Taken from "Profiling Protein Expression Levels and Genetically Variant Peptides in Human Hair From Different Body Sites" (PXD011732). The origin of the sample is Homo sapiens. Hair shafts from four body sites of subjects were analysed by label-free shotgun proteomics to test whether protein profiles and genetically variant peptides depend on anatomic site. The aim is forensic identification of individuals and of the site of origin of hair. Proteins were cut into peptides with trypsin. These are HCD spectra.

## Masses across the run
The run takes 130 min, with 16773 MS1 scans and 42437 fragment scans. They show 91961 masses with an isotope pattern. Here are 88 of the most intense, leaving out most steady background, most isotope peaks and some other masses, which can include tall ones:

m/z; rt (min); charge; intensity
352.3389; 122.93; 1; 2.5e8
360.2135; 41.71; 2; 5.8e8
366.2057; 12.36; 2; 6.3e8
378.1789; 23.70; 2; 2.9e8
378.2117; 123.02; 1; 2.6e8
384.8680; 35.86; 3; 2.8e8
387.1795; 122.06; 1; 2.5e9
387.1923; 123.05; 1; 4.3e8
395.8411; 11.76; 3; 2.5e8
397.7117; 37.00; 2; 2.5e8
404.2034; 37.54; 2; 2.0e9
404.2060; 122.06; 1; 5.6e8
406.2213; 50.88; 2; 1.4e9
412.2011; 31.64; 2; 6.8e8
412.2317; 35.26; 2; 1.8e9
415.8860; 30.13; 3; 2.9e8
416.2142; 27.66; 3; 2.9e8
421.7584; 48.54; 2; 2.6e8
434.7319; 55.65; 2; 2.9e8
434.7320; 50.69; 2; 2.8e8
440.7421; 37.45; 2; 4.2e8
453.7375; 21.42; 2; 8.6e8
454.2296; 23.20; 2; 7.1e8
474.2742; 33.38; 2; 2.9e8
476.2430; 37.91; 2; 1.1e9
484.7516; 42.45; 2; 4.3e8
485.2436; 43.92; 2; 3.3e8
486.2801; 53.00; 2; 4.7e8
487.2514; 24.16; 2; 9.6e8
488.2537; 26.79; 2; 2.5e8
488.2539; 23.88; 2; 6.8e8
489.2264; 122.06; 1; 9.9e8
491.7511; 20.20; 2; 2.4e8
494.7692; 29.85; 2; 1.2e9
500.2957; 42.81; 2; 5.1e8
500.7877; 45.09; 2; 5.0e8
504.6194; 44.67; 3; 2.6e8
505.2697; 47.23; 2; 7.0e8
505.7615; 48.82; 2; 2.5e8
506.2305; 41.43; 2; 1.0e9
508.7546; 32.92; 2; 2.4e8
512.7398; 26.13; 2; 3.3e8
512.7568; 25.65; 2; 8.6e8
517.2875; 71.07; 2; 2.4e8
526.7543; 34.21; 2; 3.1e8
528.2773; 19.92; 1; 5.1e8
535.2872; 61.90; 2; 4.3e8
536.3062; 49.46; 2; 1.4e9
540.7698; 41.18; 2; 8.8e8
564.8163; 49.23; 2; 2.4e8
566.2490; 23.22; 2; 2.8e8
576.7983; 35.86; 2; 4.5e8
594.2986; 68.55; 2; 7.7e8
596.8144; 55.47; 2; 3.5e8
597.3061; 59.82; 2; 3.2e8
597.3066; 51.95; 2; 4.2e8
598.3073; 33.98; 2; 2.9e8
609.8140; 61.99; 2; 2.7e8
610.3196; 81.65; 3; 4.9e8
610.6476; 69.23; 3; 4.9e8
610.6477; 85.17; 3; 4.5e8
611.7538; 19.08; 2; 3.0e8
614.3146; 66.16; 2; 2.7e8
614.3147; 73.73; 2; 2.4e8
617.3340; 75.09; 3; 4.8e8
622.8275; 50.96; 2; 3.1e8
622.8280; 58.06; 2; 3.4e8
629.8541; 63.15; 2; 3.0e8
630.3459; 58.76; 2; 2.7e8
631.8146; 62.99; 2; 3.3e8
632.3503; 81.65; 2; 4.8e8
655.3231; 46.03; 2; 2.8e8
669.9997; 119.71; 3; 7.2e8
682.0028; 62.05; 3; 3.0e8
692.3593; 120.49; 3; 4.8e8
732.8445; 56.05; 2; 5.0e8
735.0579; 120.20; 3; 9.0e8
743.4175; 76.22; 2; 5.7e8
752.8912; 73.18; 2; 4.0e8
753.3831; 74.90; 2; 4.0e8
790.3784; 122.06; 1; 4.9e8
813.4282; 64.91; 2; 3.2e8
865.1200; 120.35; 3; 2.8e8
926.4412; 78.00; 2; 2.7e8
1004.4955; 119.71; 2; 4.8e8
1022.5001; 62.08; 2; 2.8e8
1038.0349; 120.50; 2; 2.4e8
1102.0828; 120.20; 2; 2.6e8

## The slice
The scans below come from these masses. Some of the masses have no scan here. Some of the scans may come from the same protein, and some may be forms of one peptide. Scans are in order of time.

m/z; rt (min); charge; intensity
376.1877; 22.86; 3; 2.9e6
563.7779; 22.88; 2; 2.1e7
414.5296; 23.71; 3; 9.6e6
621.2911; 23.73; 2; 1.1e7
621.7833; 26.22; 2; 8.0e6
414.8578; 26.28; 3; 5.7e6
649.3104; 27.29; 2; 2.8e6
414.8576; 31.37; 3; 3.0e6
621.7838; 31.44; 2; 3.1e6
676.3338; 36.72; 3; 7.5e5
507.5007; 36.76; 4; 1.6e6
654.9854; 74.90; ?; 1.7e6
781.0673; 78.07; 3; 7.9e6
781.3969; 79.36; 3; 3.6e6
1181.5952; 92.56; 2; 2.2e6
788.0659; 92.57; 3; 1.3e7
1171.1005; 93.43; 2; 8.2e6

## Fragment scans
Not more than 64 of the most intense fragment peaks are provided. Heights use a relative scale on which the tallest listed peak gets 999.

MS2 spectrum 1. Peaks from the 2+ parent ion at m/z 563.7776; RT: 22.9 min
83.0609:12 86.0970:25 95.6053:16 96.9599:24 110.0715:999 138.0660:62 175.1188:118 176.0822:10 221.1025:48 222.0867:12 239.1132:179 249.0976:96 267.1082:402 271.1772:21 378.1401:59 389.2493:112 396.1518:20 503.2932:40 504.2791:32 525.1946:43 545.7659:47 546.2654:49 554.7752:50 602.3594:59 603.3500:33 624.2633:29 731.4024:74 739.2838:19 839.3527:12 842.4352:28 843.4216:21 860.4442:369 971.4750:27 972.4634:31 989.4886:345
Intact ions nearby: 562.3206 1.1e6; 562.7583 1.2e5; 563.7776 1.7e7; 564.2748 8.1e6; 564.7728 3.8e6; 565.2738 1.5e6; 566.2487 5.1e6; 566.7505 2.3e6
First choice: HEEEVNTLR (99%)
From: Keratin, type I cuticular Ha4 (KRT34, O76011) (or a close relative)
Annotated peaks: Imm-L/I at 86.0970; Imm-H at 110.0715; y1 at 175.1188; a2 at 239.1132; b2-H2O at 249.0976; b2 at 267.1082; y2-NH3 at 271.1772; b3-H2O at 378.1401; y3 at 389.2493; b3 at 396.1518; y4 at 503.2932; b4 at 525.1946; p-H2O 2+ at 554.7752; y5 at 602.3594; b5 at 624.2633; y6 at 731.4024; b7 at 839.3527; y7-H2O at 842.4352; y7-NH3 at 843.4216; y7 at 860.4442; y8-H2O at 971.4750; y8-NH3 at 972.4634; y8 at 989.4886

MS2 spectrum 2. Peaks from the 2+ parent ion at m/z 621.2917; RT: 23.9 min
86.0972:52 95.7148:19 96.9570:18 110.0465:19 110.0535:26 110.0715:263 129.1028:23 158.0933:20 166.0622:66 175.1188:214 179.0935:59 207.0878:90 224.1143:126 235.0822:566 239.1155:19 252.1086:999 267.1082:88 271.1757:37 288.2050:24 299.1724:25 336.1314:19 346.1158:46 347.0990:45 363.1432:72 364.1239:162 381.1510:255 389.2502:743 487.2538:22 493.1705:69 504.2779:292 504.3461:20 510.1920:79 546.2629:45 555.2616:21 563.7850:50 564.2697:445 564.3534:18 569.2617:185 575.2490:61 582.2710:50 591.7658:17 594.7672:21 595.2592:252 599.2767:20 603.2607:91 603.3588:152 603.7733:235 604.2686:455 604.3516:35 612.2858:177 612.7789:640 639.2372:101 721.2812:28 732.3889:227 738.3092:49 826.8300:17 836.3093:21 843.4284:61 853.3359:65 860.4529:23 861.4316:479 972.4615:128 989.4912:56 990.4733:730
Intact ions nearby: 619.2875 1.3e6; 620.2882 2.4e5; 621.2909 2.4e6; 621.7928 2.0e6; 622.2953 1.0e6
First choice: NHEEEVN(deam)TLR (99%)
From: Keratin, type I cuticular Ha4 (KRT34, O76011) (or a close relative)
Annotated peaks: Imm-L/I at 86.0972; Imm-H at 110.0715; y1-NH3 at 158.0933; y1 at 175.1188; a2 at 224.1143; b2-NH3 at 235.0822; internal-HE-CO at 239.1155; b2 at 252.1086; internal-HE at 267.1082; y2-NH3 at 271.1757; y2 at 288.2050; b3-H2O at 363.1432; b3-NH3 at 364.1239; b3 at 381.1510; y3 at 389.2502; y4-NH3 at 487.2538; b4-NH3 at 493.1705; y4 at 504.2779; b4 at 510.1920; y9-H2O 2+ at 555.2616; y9 2+ at 564.2697; p-H2O 2+ at 612.2858; p-NH3 2+ at 612.7789; b5 at 639.2372; b6-NH3 at 721.2812; y6 at 732.3889; b6 at 738.3092; b7-NH3 at 836.3093; y7-H2O at 843.4284; b7 at 853.3359; y7 at 861.4316; y8-H2O at 972.4615; y8 at 990.4733

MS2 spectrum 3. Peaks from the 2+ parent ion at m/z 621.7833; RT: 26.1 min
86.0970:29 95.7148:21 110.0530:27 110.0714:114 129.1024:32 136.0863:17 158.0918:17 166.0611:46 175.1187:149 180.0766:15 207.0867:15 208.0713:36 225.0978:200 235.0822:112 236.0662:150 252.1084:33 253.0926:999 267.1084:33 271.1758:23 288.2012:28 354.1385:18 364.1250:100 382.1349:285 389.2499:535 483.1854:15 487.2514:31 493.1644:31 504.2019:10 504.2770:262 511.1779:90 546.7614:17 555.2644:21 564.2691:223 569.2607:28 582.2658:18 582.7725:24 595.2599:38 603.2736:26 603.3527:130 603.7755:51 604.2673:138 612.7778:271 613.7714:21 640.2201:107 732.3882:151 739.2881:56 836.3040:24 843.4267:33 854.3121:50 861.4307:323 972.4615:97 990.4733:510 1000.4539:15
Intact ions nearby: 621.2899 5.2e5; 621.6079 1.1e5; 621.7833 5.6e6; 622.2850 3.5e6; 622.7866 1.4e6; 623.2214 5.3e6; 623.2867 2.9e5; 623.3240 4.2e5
Against scan 2, the neutral mass is about 0.98 Da heavier. The peaks in common include that scan's y1, y2, y3, y4, y6, y7, y8 and y9 2+. Shifted by that mass: scan 2's b2 to 253.0926, b3 to 382.1349, b4 to 511.1779, b5 to 640.2201, b6 to 739.2881.
First choice: N(deam)HEEEVN(deam)TLR (99%)
From: Keratin, type I cuticular Ha4 (KRT34, O76011) (or a close relative)
Annotated peaks: Imm-L/I at 86.0970; Imm-H at 110.0714; y1-NH3 at 158.0918; y1 at 175.1187; a2 at 225.0978; b2-H2O at 235.0822; b2-NH3 at 236.0662; b2 at 253.0926; internal-HE at 267.1084; y2-NH3 at 271.1758; y2 at 288.2012; a3 at 354.1385; b3-H2O at 364.1250; b3 at 382.1349; y3 at 389.2499; a4 at 483.1854; y4-NH3 at 487.2514; b4-H2O at 493.1644; y4 at 504.2770; b4 at 511.1779; y9-H2O 2+ at 555.2644; y9 2+ at 564.2691; p-H2O 2+ at 612.7778; b5 at 640.2201; y6 at 732.3882; b6 at 739.2881; b7-H2O at 836.3040; y7-H2O at 843.4267; b7 at 854.3121; y7 at 861.4307; y8-H2O at 972.4615; y8 at 990.4733

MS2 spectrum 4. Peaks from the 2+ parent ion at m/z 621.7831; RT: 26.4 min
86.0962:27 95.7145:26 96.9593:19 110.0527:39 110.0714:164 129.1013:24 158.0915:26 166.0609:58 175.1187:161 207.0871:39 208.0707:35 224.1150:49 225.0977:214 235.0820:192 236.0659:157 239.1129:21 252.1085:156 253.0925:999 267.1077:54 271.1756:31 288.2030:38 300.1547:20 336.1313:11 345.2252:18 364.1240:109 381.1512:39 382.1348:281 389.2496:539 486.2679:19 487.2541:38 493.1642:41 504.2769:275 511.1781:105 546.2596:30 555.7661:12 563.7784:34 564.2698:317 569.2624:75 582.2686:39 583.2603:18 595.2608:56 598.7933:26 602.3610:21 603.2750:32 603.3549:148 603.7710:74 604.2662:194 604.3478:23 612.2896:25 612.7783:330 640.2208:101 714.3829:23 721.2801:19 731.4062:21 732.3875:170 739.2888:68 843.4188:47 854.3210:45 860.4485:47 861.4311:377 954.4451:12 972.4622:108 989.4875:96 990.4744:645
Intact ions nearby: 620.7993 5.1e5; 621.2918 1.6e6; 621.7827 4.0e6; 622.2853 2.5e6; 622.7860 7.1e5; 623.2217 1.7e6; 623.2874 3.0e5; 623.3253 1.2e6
The same precursor as scan 3 and at about the same time. Shared peaks include scan 3's y1, y2, y3, y4, y6, y7, y8 and y9 2+.
First choice: N(deam)HEEEVN(deam)TLR (99%)
From: Keratin, type I cuticular Ha4 (KRT34, O76011) (or a close relative)
Annotated peaks: Imm-L/I at 86.0962; Imm-H at 110.0714; y1-NH3 at 158.0915; y1 at 175.1187; a2 at 225.0977; b2-H2O at 235.0820; b2-NH3 at 236.0659; internal-HE-CO at 239.1129; b2 at 253.0925; internal-HE at 267.1077; y2-NH3 at 271.1756; y2 at 288.2030; b3-H2O at 364.1240; b3 at 382.1348; y3 at 389.2496; y4-H2O at 486.2679; y4-NH3 at 487.2541; b4-H2O at 493.1642; y4 at 504.2769; b4 at 511.1781; y9 2+ at 564.2698; p-H2O 2+ at 612.7783; b5 at 640.2208; y6-H2O at 714.3829; b6-H2O at 721.2801; y6 at 732.3875; b6 at 739.2888; y7-H2O at 843.4188; b7 at 854.3210; y7 at 861.4311; y8-H2O at 972.4622; y8 at 990.4744

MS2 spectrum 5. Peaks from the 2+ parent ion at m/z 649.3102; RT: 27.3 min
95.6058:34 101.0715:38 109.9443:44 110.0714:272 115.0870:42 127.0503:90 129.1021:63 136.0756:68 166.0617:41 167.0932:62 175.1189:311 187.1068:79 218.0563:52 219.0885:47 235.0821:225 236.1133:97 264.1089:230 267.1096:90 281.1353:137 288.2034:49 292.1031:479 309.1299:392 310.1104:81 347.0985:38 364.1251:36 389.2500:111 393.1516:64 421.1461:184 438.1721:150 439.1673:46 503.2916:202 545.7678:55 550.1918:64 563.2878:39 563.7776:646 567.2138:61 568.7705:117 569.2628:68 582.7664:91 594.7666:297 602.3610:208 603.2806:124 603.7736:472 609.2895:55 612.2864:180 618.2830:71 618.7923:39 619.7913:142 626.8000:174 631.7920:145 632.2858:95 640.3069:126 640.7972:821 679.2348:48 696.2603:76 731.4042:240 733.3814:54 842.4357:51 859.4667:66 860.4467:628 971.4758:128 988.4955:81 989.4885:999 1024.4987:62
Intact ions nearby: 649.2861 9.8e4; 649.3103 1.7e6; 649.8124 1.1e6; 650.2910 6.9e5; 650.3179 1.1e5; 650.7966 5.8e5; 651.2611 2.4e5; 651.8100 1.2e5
Compared with scan 3, the neutral mass is about 55.05 Da heavier. The peaks in common include that scan's y1, y2 and y3.
First choice: (cam)-NHEEEVNTLR (70%); or NH(cam)EEEVNTLR (15%)
Positional isomers that this scan does not fully resolve.
From: Keratin, type I cuticular Ha4 (KRT34, O76011) (or a close relative)
Annotated peaks, assuming the first: Imm-H at 110.0714; y1 at 175.1189; internal-HE at 267.1096; a2 at 281.1353; y2 at 288.2034; b2-NH3 at 292.1031; b2 at 309.1299; y3 at 389.2500; b3-NH3 at 421.1461; b3 at 438.1721; y4 at 503.2916; b4-NH3 at 550.1918; y9 2+ at 563.7776; b4 at 567.2138; y5 at 602.3610; p-H2O 2+ at 640.3069; p-NH3 2+ at 640.7972; b5-NH3 at 679.2348; b5 at 696.2603; y6 at 731.4042; y7-H2O at 842.4357; y7 at 860.4467; y8-H2O at 971.4758; y8 at 989.4885

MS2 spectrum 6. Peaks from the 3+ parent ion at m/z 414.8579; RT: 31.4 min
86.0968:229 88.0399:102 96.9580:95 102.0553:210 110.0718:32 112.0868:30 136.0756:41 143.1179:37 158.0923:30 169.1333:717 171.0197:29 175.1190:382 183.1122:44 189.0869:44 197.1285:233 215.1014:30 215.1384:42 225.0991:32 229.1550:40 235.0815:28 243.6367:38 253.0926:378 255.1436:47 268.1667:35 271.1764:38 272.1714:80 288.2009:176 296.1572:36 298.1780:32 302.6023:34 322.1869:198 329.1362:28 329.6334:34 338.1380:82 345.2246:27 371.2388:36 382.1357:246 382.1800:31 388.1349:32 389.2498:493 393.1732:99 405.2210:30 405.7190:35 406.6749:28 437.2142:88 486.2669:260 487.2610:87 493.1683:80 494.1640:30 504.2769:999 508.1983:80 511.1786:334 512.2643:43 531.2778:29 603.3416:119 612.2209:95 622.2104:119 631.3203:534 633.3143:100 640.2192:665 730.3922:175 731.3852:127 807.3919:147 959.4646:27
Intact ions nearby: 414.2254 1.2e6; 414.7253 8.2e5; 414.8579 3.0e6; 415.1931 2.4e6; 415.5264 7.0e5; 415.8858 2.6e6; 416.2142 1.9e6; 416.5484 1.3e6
Same neutral mass as scan 3, at another charge, but 5 min later. Shared peaks include that scan's b2, b3, b4, b5, y1, y2, y3 and y4.
First choice: N(deam)HEEEVN(deam)TLR (99%)
From: Keratin, type I cuticular Ha4 (KRT34, O76011) (or a close relative)
Annotated peaks: Imm-L/I at 86.0968; a1 at 88.0399; Imm-E at 102.0553; Imm-H at 110.0718; Imm-R-NH3 at 112.0868; y1-NH3 at 158.0923; y1 at 175.1190; internal-TL-H2O at 197.1285; internal-VN(deam) at 215.1014; internal-TL at 215.1384; a2 at 225.0991; b2-H2O at 235.0815; y4-H2O 2+ at 243.6367; b2 at 253.0926; y2-NH3 at 271.1764; y2 at 288.2009; y3-H2O at 371.2388; b3 at 382.1357; internal-EEE at 388.1349; y3 at 389.2498; y4-H2O at 486.2669; b4-H2O at 493.1683; y4 at 504.2769; b4 at 511.1786; y5 at 603.3416; a5 at 612.2209; b5-H2O at 622.2104; b5 at 640.2192

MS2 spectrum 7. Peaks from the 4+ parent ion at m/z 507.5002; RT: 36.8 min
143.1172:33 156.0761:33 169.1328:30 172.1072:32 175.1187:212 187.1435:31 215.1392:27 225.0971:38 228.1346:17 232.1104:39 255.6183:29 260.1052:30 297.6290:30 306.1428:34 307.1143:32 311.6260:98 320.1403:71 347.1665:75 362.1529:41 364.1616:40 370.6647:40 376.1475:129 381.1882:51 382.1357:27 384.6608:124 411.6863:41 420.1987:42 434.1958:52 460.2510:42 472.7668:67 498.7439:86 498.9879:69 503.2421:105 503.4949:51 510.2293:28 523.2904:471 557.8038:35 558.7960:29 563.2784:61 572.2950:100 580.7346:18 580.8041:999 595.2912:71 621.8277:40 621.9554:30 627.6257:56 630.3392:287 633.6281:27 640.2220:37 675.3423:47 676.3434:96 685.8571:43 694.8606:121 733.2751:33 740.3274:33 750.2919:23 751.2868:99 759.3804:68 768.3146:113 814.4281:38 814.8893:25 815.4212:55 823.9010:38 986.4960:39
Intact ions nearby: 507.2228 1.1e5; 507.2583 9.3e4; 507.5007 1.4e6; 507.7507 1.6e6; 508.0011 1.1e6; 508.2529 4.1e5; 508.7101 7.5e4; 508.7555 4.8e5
First choice: KN(deam)HEEEVN(deam)TLRSQLGDR (90%)
From: Keratin, type I cuticular Ha4 (KRT34, O76011) (or a close relative)
Annotated peaks: y1 at 175.1187; internal-TL-CO at 187.1435; internal-TL at 215.1392; b4 2+ at 255.6183; b5-NH3 2+ at 311.6260; b5 2+ at 320.1403; y3 at 347.1665; b3-NH3 at 364.1616; b6-NH3 2+ at 376.1475; b3 at 381.1882; internal-N(deam)HE at 382.1357; b6 2+ at 384.6608; b7 2+ at 434.1958; y4 at 460.2510; y8 2+ at 472.7668; p-NH3 4+ at 503.2421; p-NH3 4+ M+1 at 503.4949; b4 at 510.2293; y9 2+ at 523.2904; y10-NH3 2+ at 572.2950; y10 2+ at 580.8041; y15 3+ at 595.2912; y11-NH3 2+ at 621.8277; y11 2+ at 630.3392; y16 3+ at 633.6281; y6 at 675.3423; y12-H2O 2+ at 685.8571; y12 2+ at 694.8606; b6-NH3 at 751.2868; y13 2+ at 759.3804; b6 at 768.3146; y14-H2O 2+ at 814.8893; y14 2+ at 823.9010

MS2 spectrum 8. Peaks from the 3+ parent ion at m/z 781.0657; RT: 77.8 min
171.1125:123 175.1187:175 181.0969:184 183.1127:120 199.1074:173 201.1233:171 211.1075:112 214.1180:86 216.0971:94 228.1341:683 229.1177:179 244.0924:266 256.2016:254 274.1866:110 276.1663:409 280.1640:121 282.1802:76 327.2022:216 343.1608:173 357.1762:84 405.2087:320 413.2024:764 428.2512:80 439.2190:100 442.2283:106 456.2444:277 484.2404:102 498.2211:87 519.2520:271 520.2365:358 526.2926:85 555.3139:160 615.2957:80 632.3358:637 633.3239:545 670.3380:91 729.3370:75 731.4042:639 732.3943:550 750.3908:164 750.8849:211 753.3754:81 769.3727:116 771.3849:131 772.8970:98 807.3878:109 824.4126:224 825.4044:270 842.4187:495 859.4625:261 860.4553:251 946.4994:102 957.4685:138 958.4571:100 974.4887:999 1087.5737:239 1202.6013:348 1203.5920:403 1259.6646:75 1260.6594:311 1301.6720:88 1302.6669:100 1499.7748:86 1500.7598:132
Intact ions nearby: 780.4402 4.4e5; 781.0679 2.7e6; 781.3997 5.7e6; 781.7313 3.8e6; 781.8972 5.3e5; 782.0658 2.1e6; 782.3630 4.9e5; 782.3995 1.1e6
First choice: LNVEVDTAPTVDLN(deam)QVLNETR (60%); or LNVEVDTAPTVDLNQVLN(deam)ETR (25%); or LNVEVDTAPTVDLNQ(deam)VLNETR (15%)
Positional isomers that this scan does not fully resolve.
From: Keratin, type I cuticular Ha4 (KRT34, O76011) (or a close relative)
Annotated peaks, assuming the first: internal-PT-CO at 171.1125; y1 at 175.1187; internal-PT-H2O at 181.0969; internal-TV-H2O at 183.1127; internal-PT at 199.1074; internal-TV at 201.1233; b2-NH3 at 211.1075; internal-NV at 214.1180; internal-N(deam)Q-CO at 216.0971; b2 at 228.1341; internal-VE at 229.1177; internal-N(deam)Q at 244.0924; y2 at 276.1663; b3 at 327.2022; internal-NVE at 343.1608; internal-LN(deam)Q at 357.1762; y3 at 405.2087; internal-PTVD at 413.2024; a4 at 428.2512; b4-NH3 at 439.2190; internal-NVEV at 442.2283; b4 at 456.2444; y4 at 519.2520; b5 at 555.3139; y5 at 632.3358; b6 at 670.3380; y6 at 731.4042; y13 2+ at 750.3908; b7-H2O at 753.3754; b7 at 771.3849; b8-H2O at 824.4126; b8-NH3 at 825.4044; b8 at 842.4187; y7 at 859.4625; y8-NH3 at 957.4685; y8 at 974.4887; y9 at 1087.5737; y10 at 1202.6013; y11 at 1301.6720; y11 M+1 at 1302.6669; y13 at 1499.7748

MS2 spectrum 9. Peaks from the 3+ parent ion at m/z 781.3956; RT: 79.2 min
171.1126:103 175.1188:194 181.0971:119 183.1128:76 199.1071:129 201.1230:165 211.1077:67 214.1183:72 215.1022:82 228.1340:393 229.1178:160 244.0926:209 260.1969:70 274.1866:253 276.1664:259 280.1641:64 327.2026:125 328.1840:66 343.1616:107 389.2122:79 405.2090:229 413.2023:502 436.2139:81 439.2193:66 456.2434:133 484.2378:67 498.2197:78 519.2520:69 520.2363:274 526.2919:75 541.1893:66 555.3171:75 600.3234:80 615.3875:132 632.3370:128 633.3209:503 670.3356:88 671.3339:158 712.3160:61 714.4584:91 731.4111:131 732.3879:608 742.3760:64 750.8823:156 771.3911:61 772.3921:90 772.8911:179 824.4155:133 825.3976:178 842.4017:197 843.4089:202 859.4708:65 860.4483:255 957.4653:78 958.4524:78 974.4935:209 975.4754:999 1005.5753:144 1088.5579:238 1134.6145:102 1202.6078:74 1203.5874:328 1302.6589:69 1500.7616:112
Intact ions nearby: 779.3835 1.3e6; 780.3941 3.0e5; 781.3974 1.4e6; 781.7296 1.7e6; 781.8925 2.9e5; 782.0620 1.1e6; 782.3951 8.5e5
First choice: LNVEVDTAPTVDLN(deam)QVLN(deam)ETR (98%)
From: Keratin, type I cuticular Ha4 (KRT34, O76011) (or a close relative)
Annotated peaks: internal-PT-CO at 171.1126; y1 at 175.1188; internal-PT-H2O at 181.0971; internal-TV-H2O at 183.1128; internal-PT at 199.1071; internal-TV at 201.1230; b2-NH3 at 211.1077; internal-NV at 214.1183; internal-VD at 215.1022; b2 at 228.1340; internal-VE at 229.1178; internal-N(deam)Q at 244.0926; y2 at 276.1664; b3 at 327.2026; internal-VEV at 328.1840; internal-NVE at 343.1616; y3 at 405.2090; internal-PTVD at 413.2023; b4-NH3 at 439.2193; b4 at 456.2434; y4 at 520.2363; b5 at 555.3171; y5 at 633.3209; b6 at 670.3356; y6 at 732.3879; y13 2+ at 750.8823; b7 at 771.3911; b8-H2O at 824.4155; b8-NH3 at 825.3976; y7 at 860.4483; y8-H2O at 957.4653; y8-NH3 at 958.4524; y8 at 975.4754; y9 at 1088.5579; y10 at 1203.5874; y11 at 1302.6589; y13 at 1500.7616

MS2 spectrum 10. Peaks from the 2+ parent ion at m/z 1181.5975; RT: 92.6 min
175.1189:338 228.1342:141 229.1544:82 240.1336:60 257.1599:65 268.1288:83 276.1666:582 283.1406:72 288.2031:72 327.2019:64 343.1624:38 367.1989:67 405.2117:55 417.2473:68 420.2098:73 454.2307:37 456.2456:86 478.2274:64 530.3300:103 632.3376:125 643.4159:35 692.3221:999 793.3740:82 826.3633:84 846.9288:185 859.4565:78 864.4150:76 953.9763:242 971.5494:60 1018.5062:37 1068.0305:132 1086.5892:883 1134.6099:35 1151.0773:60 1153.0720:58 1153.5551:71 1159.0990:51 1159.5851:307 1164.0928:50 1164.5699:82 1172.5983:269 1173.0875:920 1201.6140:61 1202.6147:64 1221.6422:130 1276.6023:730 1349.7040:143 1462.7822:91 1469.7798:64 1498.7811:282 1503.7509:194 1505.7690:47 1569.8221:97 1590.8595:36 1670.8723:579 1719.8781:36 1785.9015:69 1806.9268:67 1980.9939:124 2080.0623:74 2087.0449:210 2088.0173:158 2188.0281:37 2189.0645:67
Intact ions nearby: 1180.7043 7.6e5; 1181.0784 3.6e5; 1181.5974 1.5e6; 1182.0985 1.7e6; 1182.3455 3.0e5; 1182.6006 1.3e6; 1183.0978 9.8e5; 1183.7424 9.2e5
Compared with scan 9, this peptide measures about 20.02 Da heavier. Recurring here: scan 9's b2, b3, y1, y2 and y3.
First choice: LNVEVDTAPTVDLNQVLNETR, carrying a sodium ion in place of a proton (+21.982 Da) at an undetermined site (90%)
From: Keratin, type I cuticular Ha4 (KRT34, O76011) (or a close relative)
Annotated peaks: y1 at 175.1189; b2 at 228.1342; y2 at 276.1666; b3 at 327.2019; internal-DLN at 343.1624; y3 at 405.2117; internal-VLNE at 456.2456; b4 at 478.2274; y5 at 632.3376; b6 at 692.3221; b7 at 793.3740; y7 at 859.4565; b8 at 864.4150; y18 2+ at 1018.5062; y19 2+ at 1068.0305; y9 at 1086.5892; p-H2O 2+ at 1172.5983; p-NH3 2+ at 1173.0875; y10 at 1201.6140; y10 M+1 at 1202.6147; b12 at 1276.6023; y13 at 1498.7811; b14 at 1503.7509; y14 at 1569.8221; y15 at 1670.8723; y16 at 1785.9015; b19 at 2087.0449

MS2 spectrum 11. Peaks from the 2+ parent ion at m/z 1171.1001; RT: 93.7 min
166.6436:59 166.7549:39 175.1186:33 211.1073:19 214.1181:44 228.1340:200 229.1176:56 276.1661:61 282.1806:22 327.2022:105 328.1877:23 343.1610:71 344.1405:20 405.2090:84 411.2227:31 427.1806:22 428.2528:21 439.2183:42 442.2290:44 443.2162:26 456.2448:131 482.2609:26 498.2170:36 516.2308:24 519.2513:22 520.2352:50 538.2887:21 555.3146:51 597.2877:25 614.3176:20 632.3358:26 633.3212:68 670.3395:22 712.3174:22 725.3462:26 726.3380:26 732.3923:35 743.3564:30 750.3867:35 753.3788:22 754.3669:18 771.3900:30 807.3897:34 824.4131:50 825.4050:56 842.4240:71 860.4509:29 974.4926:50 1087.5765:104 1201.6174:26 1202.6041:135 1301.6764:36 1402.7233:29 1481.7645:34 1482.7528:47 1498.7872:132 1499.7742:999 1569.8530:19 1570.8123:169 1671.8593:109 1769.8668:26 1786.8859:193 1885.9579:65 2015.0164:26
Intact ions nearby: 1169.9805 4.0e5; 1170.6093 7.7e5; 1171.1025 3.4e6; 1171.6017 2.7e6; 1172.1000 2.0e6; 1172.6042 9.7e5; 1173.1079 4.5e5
Against scan 9, the neutral mass is about 0.98 Da lighter. The peaks in common include that scan's b7, y1, y2, y3, y4, y5, y6 and y7. Moved by the same mass: scan 9's y8 to 974.4926, y9 to 1087.5765, y10 to 1202.6041, y11 to 1301.6764, y13 to 1499.7742.
First choice: LNVEVDTAPTVDLNQVLN(deam)ETR (95%)
From: Keratin, type I cuticular Ha4 (KRT34, O76011) (or a close relative)
Annotated peaks: y1 at 175.1186; b2-NH3 at 211.1073; internal-NV at 214.1181; b2 at 228.1340; internal-VE at 229.1176; y2 at 276.1661; b3 at 327.2022; internal-VEV at 328.1877; internal-NVE at 343.1610; y3 at 405.2090; a4 at 428.2528; b4-NH3 at 439.2183; internal-NVEV at 442.2290; internal-VEVD at 443.2162; b4 at 456.2448; y4 at 520.2352; b5-NH3 at 538.2887; b5 at 555.3146; y5 at 633.3212; b6 at 670.3395; y6 at 732.3923; y13 2+ at 750.3867; b7-H2O at 753.3788; b7-NH3 at 754.3669; b7 at 771.3900; b8-H2O at 824.4131; b8-NH3 at 825.4050; b8 at 842.4240; y7 at 860.4509; y8 at 974.4926; y9 at 1087.5765; y10 at 1202.6041; y11 at 1301.6764; y12 at 1402.7233; b14 at 1481.7645; y13-NH3 at 1482.7528; y13 at 1499.7742; y14 at 1570.8123; y15 at 1671.8593; y16-NH3 at 1769.8668; y16 at 1786.8859; y17 at 1885.9579; y18 at 2015.0164

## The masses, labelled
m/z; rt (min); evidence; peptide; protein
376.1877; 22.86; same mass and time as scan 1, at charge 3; HEEEVNTLR; KRT34 (or a close relative)
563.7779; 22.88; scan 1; HEEEVNTLR; KRT34 (or a close relative)
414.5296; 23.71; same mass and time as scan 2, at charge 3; NHEEEVN(deam)TLR; KRT34 (or a close relative)
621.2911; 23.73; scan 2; NHEEEVN(deam)TLR; KRT34 (or a close relative)
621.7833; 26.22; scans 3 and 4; N(deam)HEEEVN(deam)TLR; KRT34 (or a close relative)
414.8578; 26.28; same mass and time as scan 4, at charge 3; N(deam)HEEEVN(deam)TLR; KRT34 (or a close relative)
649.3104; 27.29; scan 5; (cam)-NHEEEVNTLR (site uncertain); KRT34 (or a close relative)
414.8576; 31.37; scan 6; N(deam)HEEEVN(deam)TLR; KRT34 (or a close relative)
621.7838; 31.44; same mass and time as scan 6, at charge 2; N(deam)HEEEVN(deam)TLR; KRT34 (or a close relative)
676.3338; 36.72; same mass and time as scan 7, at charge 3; KN(deam)HEEEVN(deam)TLRSQLGDR; KRT34 (or a close relative)
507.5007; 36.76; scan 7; KN(deam)HEEEVN(deam)TLRSQLGDR; KRT34 (or a close relative)
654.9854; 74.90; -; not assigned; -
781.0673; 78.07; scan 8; LNVEVDTAPTVDLN(deam)QVLNETR (site uncertain); KRT34 (or a close relative)
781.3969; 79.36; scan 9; LNVEVDTAPTVDLN(deam)QVLN(deam)ETR; KRT34 (or a close relative)
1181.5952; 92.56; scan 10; LNVEVDTAPTVDLNQVLNETR + a sodium ion in place of a proton (+21.982 Da) (site open); KRT34 (or a close relative)
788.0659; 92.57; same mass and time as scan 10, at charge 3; LNVEVDTAPTVDLNQVLNETR, carrying a sodium ion in place of a proton (+21.982 Da) at an undetermined site; KRT34 (or a close relative)
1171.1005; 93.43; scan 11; LNVEVDTAPTVDLNQVLN(deam)ETR; KRT34 (or a close relative)

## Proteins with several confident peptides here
- Scans 1, 2, 3, 4, 5, 6, 7, 8, 9, 10 and 11: 4 peptides of Keratin, type I cuticular Ha4 (KRT34, O76011). These scans cover residues 192-229 of its 394 residues.